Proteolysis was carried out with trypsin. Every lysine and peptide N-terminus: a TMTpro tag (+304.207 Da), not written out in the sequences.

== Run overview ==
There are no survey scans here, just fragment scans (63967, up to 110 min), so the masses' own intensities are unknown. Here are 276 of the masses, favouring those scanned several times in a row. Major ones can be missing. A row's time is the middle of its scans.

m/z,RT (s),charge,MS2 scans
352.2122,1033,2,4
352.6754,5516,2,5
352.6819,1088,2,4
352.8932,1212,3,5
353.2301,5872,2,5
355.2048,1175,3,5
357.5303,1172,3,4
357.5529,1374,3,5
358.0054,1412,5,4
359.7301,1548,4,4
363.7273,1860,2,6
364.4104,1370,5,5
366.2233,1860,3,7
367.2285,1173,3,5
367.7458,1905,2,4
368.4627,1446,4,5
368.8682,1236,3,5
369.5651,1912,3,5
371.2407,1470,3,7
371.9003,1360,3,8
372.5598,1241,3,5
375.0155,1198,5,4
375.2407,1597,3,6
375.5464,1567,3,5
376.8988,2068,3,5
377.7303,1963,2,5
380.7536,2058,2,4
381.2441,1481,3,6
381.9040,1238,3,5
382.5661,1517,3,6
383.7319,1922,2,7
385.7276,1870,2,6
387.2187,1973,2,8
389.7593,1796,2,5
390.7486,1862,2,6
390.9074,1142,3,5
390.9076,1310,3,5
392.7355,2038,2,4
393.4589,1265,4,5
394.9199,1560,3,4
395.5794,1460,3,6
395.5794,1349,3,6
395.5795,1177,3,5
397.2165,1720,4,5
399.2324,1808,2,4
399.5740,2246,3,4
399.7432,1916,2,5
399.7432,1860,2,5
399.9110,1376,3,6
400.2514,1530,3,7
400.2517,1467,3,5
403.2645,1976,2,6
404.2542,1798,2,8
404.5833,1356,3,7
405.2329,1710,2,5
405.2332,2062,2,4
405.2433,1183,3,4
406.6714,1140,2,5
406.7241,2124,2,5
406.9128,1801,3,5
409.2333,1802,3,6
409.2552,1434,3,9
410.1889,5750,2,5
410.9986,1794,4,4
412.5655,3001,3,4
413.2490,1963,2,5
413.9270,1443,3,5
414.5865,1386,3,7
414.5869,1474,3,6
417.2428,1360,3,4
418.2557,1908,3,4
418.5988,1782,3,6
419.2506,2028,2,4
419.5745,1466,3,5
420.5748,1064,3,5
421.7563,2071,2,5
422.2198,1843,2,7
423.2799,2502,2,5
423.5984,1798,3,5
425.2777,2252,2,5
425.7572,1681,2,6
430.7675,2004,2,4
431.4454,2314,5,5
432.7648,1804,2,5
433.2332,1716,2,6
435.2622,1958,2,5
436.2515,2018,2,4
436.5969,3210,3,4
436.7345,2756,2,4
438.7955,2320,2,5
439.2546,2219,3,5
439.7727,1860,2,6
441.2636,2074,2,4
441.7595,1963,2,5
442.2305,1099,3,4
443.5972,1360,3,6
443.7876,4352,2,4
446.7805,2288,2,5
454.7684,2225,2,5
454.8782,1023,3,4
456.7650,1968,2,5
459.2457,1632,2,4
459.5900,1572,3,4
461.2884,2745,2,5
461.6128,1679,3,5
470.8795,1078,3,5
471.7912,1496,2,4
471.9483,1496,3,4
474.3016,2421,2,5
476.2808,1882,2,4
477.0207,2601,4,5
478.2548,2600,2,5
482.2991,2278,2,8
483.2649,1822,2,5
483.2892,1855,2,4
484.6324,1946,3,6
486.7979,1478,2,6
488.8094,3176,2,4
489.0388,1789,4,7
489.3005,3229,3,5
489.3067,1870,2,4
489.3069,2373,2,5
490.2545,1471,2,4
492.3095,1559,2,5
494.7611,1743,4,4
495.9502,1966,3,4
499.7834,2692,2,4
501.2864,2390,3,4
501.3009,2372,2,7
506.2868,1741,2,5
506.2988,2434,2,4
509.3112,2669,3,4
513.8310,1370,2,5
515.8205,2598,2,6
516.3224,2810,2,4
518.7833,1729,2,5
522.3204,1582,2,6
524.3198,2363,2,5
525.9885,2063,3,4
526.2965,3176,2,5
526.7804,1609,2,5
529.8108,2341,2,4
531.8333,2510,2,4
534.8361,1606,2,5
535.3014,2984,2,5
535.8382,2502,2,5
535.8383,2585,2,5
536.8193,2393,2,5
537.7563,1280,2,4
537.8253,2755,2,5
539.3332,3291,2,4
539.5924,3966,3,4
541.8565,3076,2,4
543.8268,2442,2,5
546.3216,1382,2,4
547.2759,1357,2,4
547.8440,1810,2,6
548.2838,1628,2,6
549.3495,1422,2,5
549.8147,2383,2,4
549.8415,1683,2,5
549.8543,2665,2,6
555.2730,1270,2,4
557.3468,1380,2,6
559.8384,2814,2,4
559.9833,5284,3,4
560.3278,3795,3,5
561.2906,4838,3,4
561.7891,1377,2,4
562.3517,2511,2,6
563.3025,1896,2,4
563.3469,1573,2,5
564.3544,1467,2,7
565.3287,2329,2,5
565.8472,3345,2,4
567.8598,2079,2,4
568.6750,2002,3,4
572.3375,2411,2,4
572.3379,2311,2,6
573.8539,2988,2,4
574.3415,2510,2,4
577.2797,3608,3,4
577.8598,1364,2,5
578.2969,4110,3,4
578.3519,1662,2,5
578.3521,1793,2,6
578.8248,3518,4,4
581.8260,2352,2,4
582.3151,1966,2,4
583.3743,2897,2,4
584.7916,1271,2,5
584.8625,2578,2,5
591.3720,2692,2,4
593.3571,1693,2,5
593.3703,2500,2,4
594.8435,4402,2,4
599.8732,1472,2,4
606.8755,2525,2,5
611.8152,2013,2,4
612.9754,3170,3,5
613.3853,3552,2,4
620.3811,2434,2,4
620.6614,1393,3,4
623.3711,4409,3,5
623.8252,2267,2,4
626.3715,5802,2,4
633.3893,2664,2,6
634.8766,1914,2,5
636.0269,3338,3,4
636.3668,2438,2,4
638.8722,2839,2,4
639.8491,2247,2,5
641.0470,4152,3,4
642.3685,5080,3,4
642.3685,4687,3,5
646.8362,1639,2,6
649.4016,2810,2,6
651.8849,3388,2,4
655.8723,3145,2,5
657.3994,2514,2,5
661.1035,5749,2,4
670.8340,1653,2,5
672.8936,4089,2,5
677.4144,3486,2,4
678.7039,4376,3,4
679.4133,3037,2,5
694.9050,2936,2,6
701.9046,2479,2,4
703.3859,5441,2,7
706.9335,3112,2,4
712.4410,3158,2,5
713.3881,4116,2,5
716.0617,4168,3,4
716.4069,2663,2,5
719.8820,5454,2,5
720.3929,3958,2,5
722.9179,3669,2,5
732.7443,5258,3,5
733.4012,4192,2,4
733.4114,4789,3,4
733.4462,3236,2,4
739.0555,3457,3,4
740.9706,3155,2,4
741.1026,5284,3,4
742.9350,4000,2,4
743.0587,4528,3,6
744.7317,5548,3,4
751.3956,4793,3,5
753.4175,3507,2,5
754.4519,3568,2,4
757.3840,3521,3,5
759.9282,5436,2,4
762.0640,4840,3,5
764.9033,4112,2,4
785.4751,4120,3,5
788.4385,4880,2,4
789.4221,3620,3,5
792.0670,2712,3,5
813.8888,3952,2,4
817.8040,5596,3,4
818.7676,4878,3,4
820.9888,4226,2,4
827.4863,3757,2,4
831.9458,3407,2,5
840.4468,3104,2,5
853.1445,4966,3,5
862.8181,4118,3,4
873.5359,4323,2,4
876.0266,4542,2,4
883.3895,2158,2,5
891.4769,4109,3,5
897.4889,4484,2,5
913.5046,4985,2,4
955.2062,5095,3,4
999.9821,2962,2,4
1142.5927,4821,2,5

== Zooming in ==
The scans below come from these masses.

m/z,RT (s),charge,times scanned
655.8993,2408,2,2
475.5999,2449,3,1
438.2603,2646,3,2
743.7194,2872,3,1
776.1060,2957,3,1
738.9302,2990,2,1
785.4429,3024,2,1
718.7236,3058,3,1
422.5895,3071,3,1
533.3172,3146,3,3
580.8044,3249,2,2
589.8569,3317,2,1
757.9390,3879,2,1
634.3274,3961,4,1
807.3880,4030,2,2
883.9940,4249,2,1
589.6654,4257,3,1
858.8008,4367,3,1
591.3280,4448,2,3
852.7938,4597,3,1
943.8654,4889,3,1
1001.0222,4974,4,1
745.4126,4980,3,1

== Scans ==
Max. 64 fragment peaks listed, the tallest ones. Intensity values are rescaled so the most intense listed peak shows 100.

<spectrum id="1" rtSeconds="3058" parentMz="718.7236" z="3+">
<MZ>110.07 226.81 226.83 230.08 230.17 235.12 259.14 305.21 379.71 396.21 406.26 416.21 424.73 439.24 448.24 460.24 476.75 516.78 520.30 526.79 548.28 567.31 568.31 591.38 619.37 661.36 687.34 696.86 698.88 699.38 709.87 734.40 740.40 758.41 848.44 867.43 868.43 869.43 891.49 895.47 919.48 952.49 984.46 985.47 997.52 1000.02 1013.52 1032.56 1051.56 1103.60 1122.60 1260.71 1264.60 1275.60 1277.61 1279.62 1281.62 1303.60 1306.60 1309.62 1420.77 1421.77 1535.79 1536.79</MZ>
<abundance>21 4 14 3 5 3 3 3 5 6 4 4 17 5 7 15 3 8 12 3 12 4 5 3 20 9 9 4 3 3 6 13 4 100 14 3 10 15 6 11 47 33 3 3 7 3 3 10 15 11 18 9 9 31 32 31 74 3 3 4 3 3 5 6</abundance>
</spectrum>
Peptide call: TNVN(+0.98)GGAIAVGHPLGASGTR
How sure: confident, 99%
Fragment annotation:
y_8	758.41
b_7	919.48
y_10	952.49
immonium H	110.07
b_3	619.37
y_12	1122.60
y_11	1051.56
b_6	848.44
b_4	734.40
y_6	548.28
b_2	520.30
b_9	1103.60
y_9	895.47
b_8	1032.56
y_7	661.36
y_9(2+)	448.24
y_17 13C	1536.79
a_7	891.49
y_17	1535.79
y_9-H2O(2+)	439.24
y_8(2+)	379.71
y_8-H2O	740.40
b_1	406.26
a_3	591.38
intact tag	305.21
y_10(2+)	476.75
b_12(2+) 13C	699.38
N(+0.98)GG internal	230.08
HP internal	235.12
y_16 13C	1421.77
y_16	1420.77
b_12(2+)	698.88
y_2-NH3	259.14

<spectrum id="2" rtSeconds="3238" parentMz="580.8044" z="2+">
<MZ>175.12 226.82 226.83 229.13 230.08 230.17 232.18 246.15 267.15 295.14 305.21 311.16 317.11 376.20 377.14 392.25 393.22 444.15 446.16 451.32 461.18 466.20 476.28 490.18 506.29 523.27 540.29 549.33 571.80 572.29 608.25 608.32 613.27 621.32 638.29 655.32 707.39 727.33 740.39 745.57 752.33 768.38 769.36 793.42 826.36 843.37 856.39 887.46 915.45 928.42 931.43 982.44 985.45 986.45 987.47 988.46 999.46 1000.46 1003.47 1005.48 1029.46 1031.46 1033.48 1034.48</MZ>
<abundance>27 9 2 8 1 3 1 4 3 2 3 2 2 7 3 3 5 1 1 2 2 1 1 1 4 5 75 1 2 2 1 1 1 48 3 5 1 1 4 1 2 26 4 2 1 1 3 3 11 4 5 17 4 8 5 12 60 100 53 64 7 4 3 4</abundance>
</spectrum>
Peptide call: SNDFFAR
How sure: confident, 99%
Fragment annotation:
y_4	540.29
b_3	621.32
y_1	175.12
b_4	768.38
b_5	915.45
y_2-NH3	229.13
y_3-NH3	376.20
y_3	393.22
y_4-NH3	523.27
y_5	655.32
y_2	246.15
y_6	769.36
a_4	740.39
b_2	506.29
intact tag	305.21
a_5	887.46
NDF internal	377.14
y_5-NH3	638.29
b_1	392.25
prec-H2O(2+)	571.80
y_6-NH3	752.33
prec-NH3(2+)	572.29

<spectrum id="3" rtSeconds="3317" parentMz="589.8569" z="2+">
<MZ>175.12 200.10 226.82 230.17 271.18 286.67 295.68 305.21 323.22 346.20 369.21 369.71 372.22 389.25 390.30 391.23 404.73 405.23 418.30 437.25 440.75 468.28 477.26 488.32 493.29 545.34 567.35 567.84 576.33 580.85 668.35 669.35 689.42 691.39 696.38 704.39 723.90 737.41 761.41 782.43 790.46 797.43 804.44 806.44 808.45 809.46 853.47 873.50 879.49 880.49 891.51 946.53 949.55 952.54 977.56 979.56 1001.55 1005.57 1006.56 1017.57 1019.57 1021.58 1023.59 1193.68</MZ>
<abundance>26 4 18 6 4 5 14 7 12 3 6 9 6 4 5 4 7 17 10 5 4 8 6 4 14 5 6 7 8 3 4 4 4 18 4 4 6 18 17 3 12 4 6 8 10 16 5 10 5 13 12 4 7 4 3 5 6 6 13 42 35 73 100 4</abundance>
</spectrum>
Peptide call: IGDTVTIR
How sure: confident, 99%
Fragment annotation:
y_1	175.12
b_4	691.39
y_7	761.41
b_5	790.46
b_6	891.51
b_1	418.30
b_6-H2O	873.50
intact tag	305.21
y_3-NH3	372.22
a_1	390.30
y_5-NH3(2+)	286.67
y_4	488.32
y_3	389.25
y_6	704.39
y_2-NH3	271.18
prec-H2O(2+)	580.85

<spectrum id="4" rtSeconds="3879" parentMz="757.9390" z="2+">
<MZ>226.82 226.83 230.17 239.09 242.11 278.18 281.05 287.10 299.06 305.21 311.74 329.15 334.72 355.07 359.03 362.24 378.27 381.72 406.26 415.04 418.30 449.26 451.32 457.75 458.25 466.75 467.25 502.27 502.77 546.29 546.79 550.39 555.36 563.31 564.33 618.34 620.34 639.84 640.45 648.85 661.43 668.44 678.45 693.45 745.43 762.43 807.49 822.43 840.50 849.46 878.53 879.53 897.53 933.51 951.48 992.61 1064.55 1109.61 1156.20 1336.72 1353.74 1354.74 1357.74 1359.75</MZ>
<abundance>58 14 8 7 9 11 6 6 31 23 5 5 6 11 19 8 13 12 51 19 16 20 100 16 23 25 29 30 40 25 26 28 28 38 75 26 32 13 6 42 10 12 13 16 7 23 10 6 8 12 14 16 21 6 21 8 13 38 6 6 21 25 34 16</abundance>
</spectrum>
Peptide call: TPDGFEIK
How sure: probable, 90%
Fragment annotation:
y_1	451.32
b_1	406.26
y_7	1109.61
b_3	618.34
intact tag	305.21
b_6	951.48
y_5	897.53
y_5-H2O	879.53
y_3	693.45
b_7	1064.55
a_1	378.27
b_5	822.43
Likely co-fragmented peptide: STAPTSTASAVIAEQVK (3+), giving y_2 550.39, b_3 564.33, y_3 678.45, b_5 762.43, y_4 807.49, b_6 849.46, y_5 878.53

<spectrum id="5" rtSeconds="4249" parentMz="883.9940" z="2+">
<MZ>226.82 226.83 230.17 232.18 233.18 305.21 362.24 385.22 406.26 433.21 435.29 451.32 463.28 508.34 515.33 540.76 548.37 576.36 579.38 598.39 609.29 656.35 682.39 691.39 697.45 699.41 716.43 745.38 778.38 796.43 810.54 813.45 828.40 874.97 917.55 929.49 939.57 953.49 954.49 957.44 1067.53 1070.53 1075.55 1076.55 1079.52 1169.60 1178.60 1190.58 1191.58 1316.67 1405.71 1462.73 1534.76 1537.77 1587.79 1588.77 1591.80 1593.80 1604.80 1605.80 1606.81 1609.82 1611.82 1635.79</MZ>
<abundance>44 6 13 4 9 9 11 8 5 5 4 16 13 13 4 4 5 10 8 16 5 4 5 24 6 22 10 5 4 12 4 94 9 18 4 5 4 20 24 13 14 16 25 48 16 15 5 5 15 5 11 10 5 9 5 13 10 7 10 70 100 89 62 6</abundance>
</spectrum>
Peptide call: TYSGDELVFK
How sure: probable, 90%
Fragment annotation:
prec-H2O(2+)	874.97
y_2	598.39
y_1	451.32
b_7	1070.53
b_8	1169.60
b_6	957.44
b_5	828.40
intact tag	305.21
y_3	697.45
b_1	406.26
b_9	1316.67
y_5	939.57
b_3	656.35
y_4	810.54

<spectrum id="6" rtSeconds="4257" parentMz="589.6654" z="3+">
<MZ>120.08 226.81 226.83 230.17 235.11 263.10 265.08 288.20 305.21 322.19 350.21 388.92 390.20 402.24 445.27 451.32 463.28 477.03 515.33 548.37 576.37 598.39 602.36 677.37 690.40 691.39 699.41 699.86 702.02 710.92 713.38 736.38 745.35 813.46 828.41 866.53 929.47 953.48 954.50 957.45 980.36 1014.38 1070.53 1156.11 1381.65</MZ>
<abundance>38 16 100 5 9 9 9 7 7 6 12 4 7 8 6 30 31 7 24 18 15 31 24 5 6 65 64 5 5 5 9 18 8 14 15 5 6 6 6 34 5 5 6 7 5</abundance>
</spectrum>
Same neutral mass as scan 5, in a different charge state and at about the same time. The peaks in common include scan 5's b_5, b_6, b_7, y_1 and y_2.
Peptide call: TYSGDELVFK
How sure: confident, 99%
Fragment annotation:
immonium F	120.08
b_6	957.45
y_2	598.39
y_1	451.32
b_5	828.41
b_4	713.38
intact tag	305.21
b_7	1070.53

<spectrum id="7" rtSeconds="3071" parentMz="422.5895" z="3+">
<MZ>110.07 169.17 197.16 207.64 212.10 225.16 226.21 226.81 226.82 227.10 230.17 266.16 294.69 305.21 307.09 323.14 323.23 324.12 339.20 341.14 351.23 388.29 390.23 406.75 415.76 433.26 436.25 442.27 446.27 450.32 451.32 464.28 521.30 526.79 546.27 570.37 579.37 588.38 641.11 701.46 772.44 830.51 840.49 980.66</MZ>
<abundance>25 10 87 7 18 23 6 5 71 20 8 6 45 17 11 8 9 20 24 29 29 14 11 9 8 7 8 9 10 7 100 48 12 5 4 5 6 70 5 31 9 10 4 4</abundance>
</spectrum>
Peptide call: EELTRRR selected as M+2
How sure: likely, 75%
Other contenders: other, unlikely, 25%
Fragment annotation:
y_4	588.38
y_4(2+)	294.69
y_5	701.46
y_5(2+)	351.23
y_6	830.51
y_6-H2O(2+)	406.75
y_6(2+)	415.76
y_4-H2O	570.37

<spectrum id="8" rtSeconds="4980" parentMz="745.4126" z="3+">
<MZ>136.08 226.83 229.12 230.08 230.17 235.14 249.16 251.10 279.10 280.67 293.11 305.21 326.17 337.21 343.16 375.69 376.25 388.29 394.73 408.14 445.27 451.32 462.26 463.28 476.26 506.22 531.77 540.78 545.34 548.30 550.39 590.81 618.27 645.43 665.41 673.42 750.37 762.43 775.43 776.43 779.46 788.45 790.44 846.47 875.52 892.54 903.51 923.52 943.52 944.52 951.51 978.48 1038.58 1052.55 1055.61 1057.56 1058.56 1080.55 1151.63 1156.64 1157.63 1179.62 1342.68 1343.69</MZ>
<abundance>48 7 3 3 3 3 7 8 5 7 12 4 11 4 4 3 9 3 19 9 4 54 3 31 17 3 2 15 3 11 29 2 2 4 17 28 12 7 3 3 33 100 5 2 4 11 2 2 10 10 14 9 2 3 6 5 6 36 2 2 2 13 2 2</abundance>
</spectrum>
Peptide call: ASPIDYEVYLNDVK
How sure: confident, 99%
Fragment annotation:
b_5	788.45
y_1	451.32
immonium Y	136.08
b_7	1080.55
y_4	779.46
b_2	463.28
y_2	550.39
b_4	673.42
y_3	665.41
b_6	951.51
b_8	1179.62
YE internal	293.11
y_5	892.54
PID internal	326.17
b_1	376.25
DYE internal	408.14
DY-CO internal	251.10
y_4-NH3	762.43
y_6	1055.61
DY internal	279.10
LND internal	343.16
b_2-H2O	445.27
intact tag	305.21
y_5-NH3	875.52
a_4	645.43
ND internal	230.08
ID internal	229.12
a_7	1052.55
YLND internal	506.22
y_6-NH3	1038.58
a_8	1151.63
PIDYE internal	618.27
a_6	923.52
b_9 13C	1343.69
b_9	1342.68

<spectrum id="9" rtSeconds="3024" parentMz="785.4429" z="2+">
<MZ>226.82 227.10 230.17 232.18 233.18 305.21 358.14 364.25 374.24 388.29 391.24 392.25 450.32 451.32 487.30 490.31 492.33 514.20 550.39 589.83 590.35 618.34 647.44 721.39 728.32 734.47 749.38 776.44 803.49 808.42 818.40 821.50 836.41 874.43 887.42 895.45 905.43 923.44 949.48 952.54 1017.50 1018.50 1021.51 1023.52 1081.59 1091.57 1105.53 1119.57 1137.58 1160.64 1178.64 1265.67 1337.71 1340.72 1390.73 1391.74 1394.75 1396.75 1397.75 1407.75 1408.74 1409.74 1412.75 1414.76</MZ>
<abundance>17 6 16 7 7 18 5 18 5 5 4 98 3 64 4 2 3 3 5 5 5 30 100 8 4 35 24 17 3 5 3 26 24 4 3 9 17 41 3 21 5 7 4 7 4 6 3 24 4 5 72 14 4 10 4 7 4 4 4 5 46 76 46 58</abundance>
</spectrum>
Peptide call: SPEMSSPVK
How sure: confident, 99%
Fragment annotation:
y_3	647.44
b_1	392.25
y_8	1178.64
y_1	451.32
b_6	923.44
y_4	734.47
b_3	618.34
y_5	821.50
b_5	836.41
b_8	1119.57
b_4	749.38
y_6	952.54
intact tag	305.21
a_1	364.25
prec-H2O(2+)	776.44
b_6-H2O	905.43
a_6	895.45
a_4	721.39
a_8	1091.57
PE internal	227.10
a_3	590.35
y_2	550.39
y_8(2+)	589.83
PEM internal	358.14
a_5	808.42
y_7	1081.59
y_5-H2O	803.49
b_5-H2O	818.40

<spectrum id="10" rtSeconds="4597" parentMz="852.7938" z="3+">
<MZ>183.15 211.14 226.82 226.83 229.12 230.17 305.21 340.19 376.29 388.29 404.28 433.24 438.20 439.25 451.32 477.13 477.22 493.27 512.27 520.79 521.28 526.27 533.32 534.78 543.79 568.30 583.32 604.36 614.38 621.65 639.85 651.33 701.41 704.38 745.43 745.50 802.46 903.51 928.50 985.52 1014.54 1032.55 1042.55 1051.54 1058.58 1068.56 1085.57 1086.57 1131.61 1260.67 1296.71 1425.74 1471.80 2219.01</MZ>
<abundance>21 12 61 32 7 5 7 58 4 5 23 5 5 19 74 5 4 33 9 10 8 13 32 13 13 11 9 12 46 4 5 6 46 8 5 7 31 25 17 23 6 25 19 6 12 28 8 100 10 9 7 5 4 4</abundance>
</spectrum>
Peptide call: VEAD(-18.01)LNGTPIEVETTSYK
How sure: probable, 85%
Other contenders: other, unlikely, 15%
Fragment annotation:
b_8	1086.57
y_1	451.32
PIE internal	340.19
y_2	614.38
y_3	701.41
b_2	533.32
y_4	802.46
b_8-H2O	1068.56
y_5	903.51
y_6	1032.55
b_1	404.28
b_7	985.52
PI-CO internal	183.15
PIEV internal	439.25
b_6	928.50
PI internal	211.14
a_8	1058.58
b_3	604.36
PIEVE internal	568.30
y_7	1131.61
y_8	1260.67
b_10	1296.71
EV internal	229.12
intact tag	305.21
y_6-H2O	1014.54
b_11	1425.74
a_1	376.29

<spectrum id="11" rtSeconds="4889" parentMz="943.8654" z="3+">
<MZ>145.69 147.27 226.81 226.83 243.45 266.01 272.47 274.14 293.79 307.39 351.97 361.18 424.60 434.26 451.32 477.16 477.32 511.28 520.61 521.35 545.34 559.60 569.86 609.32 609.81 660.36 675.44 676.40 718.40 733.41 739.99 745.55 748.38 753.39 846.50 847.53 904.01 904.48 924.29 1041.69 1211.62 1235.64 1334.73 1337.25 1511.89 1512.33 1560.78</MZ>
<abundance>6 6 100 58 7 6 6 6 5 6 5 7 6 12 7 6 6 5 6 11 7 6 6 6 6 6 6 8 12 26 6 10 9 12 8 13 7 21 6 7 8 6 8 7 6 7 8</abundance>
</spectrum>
Peptide call: ENGLWIVEAEDIDTGKK
How sure: probable, 90%
Fragment annotation:
b_5	904.48
b_4	718.40
b_1	434.26
y_4(2+)	521.35
b_11	1560.78
y_4	1041.69
y_1	451.32
y_5-H2O(2+)	569.86

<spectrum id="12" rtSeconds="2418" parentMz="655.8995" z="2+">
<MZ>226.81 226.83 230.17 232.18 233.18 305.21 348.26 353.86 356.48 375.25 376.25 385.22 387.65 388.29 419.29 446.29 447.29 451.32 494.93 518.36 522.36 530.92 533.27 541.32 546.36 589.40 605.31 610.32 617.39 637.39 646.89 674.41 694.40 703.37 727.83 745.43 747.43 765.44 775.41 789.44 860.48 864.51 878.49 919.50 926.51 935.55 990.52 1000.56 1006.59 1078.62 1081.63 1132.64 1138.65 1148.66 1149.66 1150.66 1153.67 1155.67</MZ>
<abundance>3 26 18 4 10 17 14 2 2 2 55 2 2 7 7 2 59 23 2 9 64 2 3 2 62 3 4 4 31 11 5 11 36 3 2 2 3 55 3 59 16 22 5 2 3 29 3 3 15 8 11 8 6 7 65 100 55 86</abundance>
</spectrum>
Peptide call: AAVAGDAK
How sure: confident, 99%
Fragment annotation:
y_2	522.36
b_3	546.36
b_2	447.29
b_6	789.44
b_1	376.25
y_5	765.44
y_4	694.40
b_4	617.39
y_7	935.55
y_1	451.32
y_6	864.51
intact tag	305.21
b_7	860.48
a_1	348.26
y_3	637.39
b_5	674.41
a_3	518.36
a_2	419.29
prec-H2O(2+)	646.89
y_5-H2O	747.43
a_4	589.40

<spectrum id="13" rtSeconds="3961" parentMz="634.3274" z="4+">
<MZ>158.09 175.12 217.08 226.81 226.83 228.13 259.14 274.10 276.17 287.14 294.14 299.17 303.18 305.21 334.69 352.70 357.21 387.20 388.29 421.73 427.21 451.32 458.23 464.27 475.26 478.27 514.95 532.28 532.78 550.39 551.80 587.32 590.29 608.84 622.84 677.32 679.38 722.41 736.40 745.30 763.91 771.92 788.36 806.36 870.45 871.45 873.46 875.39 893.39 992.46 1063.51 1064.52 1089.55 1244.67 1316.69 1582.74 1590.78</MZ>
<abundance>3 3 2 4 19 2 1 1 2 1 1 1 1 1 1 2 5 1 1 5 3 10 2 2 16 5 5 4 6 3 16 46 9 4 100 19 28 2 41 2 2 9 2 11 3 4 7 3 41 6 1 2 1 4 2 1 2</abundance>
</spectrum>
Peptide call: RHDEIFAAINAVSESDAQTR
How sure: confident, 99%
Fragment annotation:
b_8(2+)	622.84
b_7(2+)	587.32
b_10(2+)	736.40
y_8	893.39
b_9(2+)	679.38
y_6	677.32
b_6(2+)	551.80
y_4	475.26
y_7	806.36
b_11(2+)	771.92
y_5	590.29
y_9	992.46
b_3(2+)	357.21
b_4(2+)	421.73
b_5(2+)	478.27
b_11(3+)	514.95
b_8	1244.67
y_1	175.12
y_8-H2O	875.39
y_1-NH3	158.09
y_2	276.17
y_7-H2O	788.36
IN internal	228.13
SE internal	217.08
y_4-NH3	458.23
y_3-NH3	387.20
SDA internal	274.10
AIN internal	299.17
y_10	1063.51
y_5-NH3(2+)	287.14
intact tag	305.21
y_2-NH3	259.14

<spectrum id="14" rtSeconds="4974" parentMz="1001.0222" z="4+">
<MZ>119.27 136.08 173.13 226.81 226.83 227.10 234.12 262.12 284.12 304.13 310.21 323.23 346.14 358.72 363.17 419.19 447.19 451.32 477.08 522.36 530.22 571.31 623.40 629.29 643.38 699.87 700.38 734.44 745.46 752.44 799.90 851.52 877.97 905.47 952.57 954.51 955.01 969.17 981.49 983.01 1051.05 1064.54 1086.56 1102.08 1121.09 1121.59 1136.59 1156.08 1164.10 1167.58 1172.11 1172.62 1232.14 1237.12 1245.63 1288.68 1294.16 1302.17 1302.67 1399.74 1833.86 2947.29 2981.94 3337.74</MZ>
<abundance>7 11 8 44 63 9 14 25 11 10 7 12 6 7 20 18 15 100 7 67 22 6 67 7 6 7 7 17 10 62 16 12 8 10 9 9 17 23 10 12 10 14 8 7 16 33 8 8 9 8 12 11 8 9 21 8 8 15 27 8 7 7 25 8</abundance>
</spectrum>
Peptide call: NFTPDLLTDQTSAHDPLVGYIPEGYTVETAK
How sure: probable, 90%
Fragment annotation:
y_1	451.32
y_3	623.40
y_2	522.36
y_4	752.44
b_21(2+) 13C	1302.67
b_20(2+)	1245.63
y_4-H2O	734.44
PEGY internal	447.19
b_21(2+)	1302.17
y_5	851.52
PEG internal	284.12
immonium Y	136.08
b_20-NH3(2+)	1237.12
b_19(2+)	1164.10
y_6	952.57
y_10(2+) 13C	700.38
y_10(2+)	699.87
PLV internal	310.21
PLVGYI internal	643.38

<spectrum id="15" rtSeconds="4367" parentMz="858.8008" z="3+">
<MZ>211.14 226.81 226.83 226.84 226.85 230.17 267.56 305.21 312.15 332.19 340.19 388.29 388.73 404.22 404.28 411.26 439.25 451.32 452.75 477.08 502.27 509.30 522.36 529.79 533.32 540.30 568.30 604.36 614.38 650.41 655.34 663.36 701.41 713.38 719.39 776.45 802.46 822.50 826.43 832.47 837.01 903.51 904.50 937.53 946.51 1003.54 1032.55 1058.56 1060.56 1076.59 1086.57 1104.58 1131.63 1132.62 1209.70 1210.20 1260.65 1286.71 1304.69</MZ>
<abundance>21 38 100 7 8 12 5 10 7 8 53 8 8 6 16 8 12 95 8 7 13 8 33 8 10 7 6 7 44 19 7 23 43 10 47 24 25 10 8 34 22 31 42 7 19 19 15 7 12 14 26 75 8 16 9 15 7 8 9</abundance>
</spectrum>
Relative to scan 10, this peptide measures about 18.02 Da heavier. The peaks in common include that scan's y_1, y_2, y_3, y_4, y_5, y_6, y_7 and y_8. Moved by the same mass: that scan's b_6 to 946.51, b_7 to 1003.54, b_8 to 1104.58.
Peptide call: VEADLNGTPIEVETTSYK
How sure: confident, 99%
Fragment annotation:
y_1	451.32
b_8	1104.58
PIE internal	340.19
b_4	719.39
y_2	614.38
y_3	701.41
b_5	832.47
y_5	903.51
b_8-H2O	1086.57
y_4	802.46
PI internal	211.14
b_6	946.51
b_7	1003.54
b_1	404.28
y_6	1032.55
a_8	1076.59
PIEV internal	439.25
intact tag	305.21
b_2	533.32
y_7	1131.63
b_3	604.36
y_8	1260.65
PIEVE internal	568.30

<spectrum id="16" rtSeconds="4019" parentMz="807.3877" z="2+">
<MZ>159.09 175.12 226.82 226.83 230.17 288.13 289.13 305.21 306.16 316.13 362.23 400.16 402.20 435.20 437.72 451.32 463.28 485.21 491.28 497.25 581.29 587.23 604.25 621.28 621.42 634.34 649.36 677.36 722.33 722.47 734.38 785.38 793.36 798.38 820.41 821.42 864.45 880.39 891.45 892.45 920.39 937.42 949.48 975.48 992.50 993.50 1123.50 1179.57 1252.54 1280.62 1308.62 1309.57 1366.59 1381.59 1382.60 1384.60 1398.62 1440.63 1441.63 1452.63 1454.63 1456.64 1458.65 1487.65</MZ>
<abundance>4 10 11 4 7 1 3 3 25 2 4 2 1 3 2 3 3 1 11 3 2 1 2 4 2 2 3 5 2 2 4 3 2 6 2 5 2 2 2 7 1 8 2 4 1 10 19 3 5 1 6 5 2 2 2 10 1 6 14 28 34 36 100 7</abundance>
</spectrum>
Peptide call: GEWGSATWEMR
How sure: confident, 99%
Fragment annotation:
y_2	306.16
y_9	1123.50
b_2	491.28
b_7	993.50
y_1	175.12
y_8	937.42
b_6	892.45
b_9	1308.62
prec-H2O(2+)	798.38
b_5	821.42
b_3	677.36
y_10	1252.54
immonium W	159.09
b_7-H2O	975.48
y_4	621.28
b_4	734.38
b_1	362.23
b_8	1179.57
a_3	649.36
intact tag	305.21
y_2-NH3	289.13
a_2	463.28
y_3	435.20
y_7	880.39
y_4-NH3	604.25
y_6	793.36
y_5	722.33
a_6	864.45
a_9	1280.62
y_8-NH3	920.39

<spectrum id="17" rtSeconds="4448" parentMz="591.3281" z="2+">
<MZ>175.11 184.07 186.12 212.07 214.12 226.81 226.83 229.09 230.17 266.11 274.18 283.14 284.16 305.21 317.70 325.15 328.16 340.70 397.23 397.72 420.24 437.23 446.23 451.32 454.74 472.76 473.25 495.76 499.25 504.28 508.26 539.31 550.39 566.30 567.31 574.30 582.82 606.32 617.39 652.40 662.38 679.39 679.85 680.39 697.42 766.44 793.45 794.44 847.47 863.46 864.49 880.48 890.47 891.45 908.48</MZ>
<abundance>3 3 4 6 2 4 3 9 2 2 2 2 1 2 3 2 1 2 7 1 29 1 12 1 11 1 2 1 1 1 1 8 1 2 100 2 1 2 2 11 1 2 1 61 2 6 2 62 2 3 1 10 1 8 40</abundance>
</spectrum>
Peptide call: DFINNVGV
How sure: confident, 99%
Fragment annotation:
b_2	567.31
b_4	794.44
b_3	680.39
b_5	908.48
b_1	420.24
a_3	652.40
a_5	880.48
NN internal	229.09
a_2	539.31
b_5-NH3	891.45
a_4	766.44
NV-CO internal	186.12
y_2	175.11
NV internal	214.12
y_3	274.18
intact tag	305.21
NNV internal	328.16
prec-NH3(2+)	582.82
b_3-H2O	662.38
b_5-H2O	890.47

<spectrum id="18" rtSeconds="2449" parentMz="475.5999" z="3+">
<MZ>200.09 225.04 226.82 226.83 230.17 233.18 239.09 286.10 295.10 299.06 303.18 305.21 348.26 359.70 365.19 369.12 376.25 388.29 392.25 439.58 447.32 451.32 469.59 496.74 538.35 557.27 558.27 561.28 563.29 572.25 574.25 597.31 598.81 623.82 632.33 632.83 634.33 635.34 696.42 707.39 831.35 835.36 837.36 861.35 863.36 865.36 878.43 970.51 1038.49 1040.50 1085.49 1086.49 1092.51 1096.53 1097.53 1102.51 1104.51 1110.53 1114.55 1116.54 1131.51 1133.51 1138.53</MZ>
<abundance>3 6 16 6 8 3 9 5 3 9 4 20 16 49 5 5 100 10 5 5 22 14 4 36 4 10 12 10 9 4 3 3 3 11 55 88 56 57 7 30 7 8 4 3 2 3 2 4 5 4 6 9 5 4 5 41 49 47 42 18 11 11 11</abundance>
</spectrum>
Peptide call: none found

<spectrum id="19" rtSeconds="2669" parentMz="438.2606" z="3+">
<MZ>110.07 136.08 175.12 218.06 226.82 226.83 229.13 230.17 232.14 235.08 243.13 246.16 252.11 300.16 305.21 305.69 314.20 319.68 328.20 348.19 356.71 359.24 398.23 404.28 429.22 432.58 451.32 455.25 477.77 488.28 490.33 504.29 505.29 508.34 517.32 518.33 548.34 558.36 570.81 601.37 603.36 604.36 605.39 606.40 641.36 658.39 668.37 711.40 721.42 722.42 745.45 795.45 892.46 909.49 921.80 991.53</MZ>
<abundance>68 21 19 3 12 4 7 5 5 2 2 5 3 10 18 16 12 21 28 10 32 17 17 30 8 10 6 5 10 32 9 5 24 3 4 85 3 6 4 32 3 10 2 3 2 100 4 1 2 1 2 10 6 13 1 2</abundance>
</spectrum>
Peptide call: VNHGLELAR
How sure: confident, 99%
Fragment annotation:
y_6	658.39
b_2	518.33
immonium H	110.07
y_4	488.28
y_5	601.37
b_4(2+)	356.71
b_1	404.28
b_3(2+)	328.20
b_3-NH3(2+)	319.68
y_1	175.12
intact tag	305.21
y_3	359.24
y_7(2+)	398.23
y_8	909.49
GLE internal	300.16
b_4-NH3(2+)	348.19
b_6(2+)	477.77
y_7	795.45
prec-NH3(3+)	432.58
a_2	490.33
y_2-NH3	229.13
y_8-NH3	892.46
y_8(2+)	455.25
y_2	246.16
NH internal	252.11
LE internal	243.13
y_6-NH3	641.36

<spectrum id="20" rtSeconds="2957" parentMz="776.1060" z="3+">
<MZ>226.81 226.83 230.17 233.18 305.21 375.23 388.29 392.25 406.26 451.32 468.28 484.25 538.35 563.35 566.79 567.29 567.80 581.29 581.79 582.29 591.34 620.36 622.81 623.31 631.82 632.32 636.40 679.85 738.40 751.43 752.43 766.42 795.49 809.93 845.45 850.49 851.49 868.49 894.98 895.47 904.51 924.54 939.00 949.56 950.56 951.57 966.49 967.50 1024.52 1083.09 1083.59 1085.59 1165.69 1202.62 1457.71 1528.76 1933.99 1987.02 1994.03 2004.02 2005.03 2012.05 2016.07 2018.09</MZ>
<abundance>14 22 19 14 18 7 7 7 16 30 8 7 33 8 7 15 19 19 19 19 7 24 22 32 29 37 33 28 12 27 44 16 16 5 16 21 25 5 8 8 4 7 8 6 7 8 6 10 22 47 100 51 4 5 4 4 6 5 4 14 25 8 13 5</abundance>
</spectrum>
Peptide call: SQATKDYESAVSK
How sure: confident, 99%
Fragment annotation:
y_2	538.35
y_1	451.32
b_6(2+)	620.36
intact tag	305.21
b_8(2+)	766.42
y_5	795.49
b_10(2+)	845.45
b_11(2+)	894.98
a_3	563.35
b_1	392.25
b_3	591.34
y_6	924.54
y_8	1202.62
b_9(2+)	809.93
y_10(2+)	868.49

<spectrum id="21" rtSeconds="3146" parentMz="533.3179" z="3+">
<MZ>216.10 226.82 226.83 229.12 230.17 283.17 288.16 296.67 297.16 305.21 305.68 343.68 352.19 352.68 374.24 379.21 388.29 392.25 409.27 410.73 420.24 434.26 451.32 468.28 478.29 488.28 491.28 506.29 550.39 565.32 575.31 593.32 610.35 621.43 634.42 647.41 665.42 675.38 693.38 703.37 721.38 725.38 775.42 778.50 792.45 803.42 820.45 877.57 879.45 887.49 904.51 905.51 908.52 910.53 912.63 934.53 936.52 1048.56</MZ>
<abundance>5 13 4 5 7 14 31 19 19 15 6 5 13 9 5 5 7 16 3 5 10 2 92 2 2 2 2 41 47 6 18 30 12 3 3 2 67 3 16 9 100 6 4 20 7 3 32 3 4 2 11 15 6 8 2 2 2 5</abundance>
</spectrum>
Peptide call: SNSQVIDVK
How sure: confident, 99%
Fragment annotation:
b_4	721.38
y_1	451.32
y_3	665.42
y_2	550.39
b_2	506.29
b_5	820.45
b_3	593.32
y_4	778.50
b_3-H2O	575.31
a_4	693.38
b_1	392.25
intact tag	305.21
b_4-H2O	703.37
a_5	792.45
a_3	565.32
b_7	1048.56
ID internal	229.12
SQ internal	216.10
b_5-NH3	803.42
y_5	877.57
y_3-H2O	647.41
b_2-H2O	488.28
a_2	478.29

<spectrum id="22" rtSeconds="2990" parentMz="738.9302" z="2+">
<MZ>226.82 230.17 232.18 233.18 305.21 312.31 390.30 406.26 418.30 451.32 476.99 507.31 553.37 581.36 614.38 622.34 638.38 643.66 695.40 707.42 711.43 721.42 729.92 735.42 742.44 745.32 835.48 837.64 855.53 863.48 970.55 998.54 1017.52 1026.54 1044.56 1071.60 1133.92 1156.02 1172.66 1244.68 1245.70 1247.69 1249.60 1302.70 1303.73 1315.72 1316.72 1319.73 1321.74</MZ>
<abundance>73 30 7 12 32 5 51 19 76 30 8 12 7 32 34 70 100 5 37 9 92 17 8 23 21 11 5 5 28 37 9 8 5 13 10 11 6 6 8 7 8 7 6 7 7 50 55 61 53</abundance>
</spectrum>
Peptide call: TTDIQYK
How sure: confident, 99%
Fragment annotation:
b_3	622.34
b_5	863.48
y_2	614.38
intact tag	305.21
y_1	451.32
y_4	855.53
b_4	735.42
y_3	742.44
b_1	406.26
b_6	1026.54
b_2	507.31
y_6	1071.60
a_4	707.42
y_5	970.55
a_6	998.54
prec-H2O(2+)	729.92
a_5	835.48

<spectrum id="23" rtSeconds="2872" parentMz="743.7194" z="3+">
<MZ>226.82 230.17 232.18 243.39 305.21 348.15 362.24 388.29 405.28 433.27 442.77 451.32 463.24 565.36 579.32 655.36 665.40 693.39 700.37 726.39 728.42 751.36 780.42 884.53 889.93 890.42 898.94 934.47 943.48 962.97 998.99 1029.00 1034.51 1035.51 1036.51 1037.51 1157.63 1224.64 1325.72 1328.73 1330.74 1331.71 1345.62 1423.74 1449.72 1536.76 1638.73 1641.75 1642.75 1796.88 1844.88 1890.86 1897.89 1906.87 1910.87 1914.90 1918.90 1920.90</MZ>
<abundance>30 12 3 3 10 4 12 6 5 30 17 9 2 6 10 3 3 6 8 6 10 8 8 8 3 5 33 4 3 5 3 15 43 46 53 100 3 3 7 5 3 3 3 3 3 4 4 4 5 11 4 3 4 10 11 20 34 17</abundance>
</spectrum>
Peptide call: GAPYSYESADRYNK
How sure: confident, 99%
Fragment annotation:
y_12(2+)	898.94
b_2	433.27
y_4(2+)	442.77
b_1	362.24
y_12	1796.88
y_3	728.42
intact tag	305.21
y_7(2+)	579.32
y_1	451.32
b_11(2+)	751.36
y_4	884.53
b_5	780.42
y_2	565.36
b_4	693.39
a_2	405.28
y_12-NH3(2+)	890.42
y_13(2+)	934.47
PYS internal	348.15
y_10	1536.76
y_7	1157.63
y_9	1449.72
b_10	1345.62
b_6	943.48

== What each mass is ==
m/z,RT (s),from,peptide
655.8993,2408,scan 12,AAVAGDAK
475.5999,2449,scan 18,not assigned
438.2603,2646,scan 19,VNHGLELAR
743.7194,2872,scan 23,GAPYSYESADRYNK
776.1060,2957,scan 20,SQATKDYESAVSK
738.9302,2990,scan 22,TTDIQYK
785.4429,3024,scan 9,SPEMSSPVK
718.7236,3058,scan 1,TNVN(+0.98)GGAIAVGHPLGASGTR
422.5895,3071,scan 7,EELTRRR selected as M+2 (uncertain)
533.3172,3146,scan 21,SNSQVIDVK
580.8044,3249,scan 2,SNDFFAR
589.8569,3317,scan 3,IGDTVTIR
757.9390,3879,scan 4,TPDGFEIK
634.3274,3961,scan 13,RHDEIFAAINAVSESDAQTR
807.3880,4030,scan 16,GEWGSATWEMR
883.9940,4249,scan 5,TYSGDELVFK
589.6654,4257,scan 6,TYSGDELVFK
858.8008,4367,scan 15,VEADLNGTPIEVETTSYK
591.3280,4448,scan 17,DFINNVGV
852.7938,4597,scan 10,VEAD(-18.01)LNGTPIEVETTSYK
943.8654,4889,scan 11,ENGLWIVEAEDIDTGKK
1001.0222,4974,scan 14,NFTPDLLTDQTSAHDPLVGYIPEGYTVETAK
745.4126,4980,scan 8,ASPIDYEVYLNDVK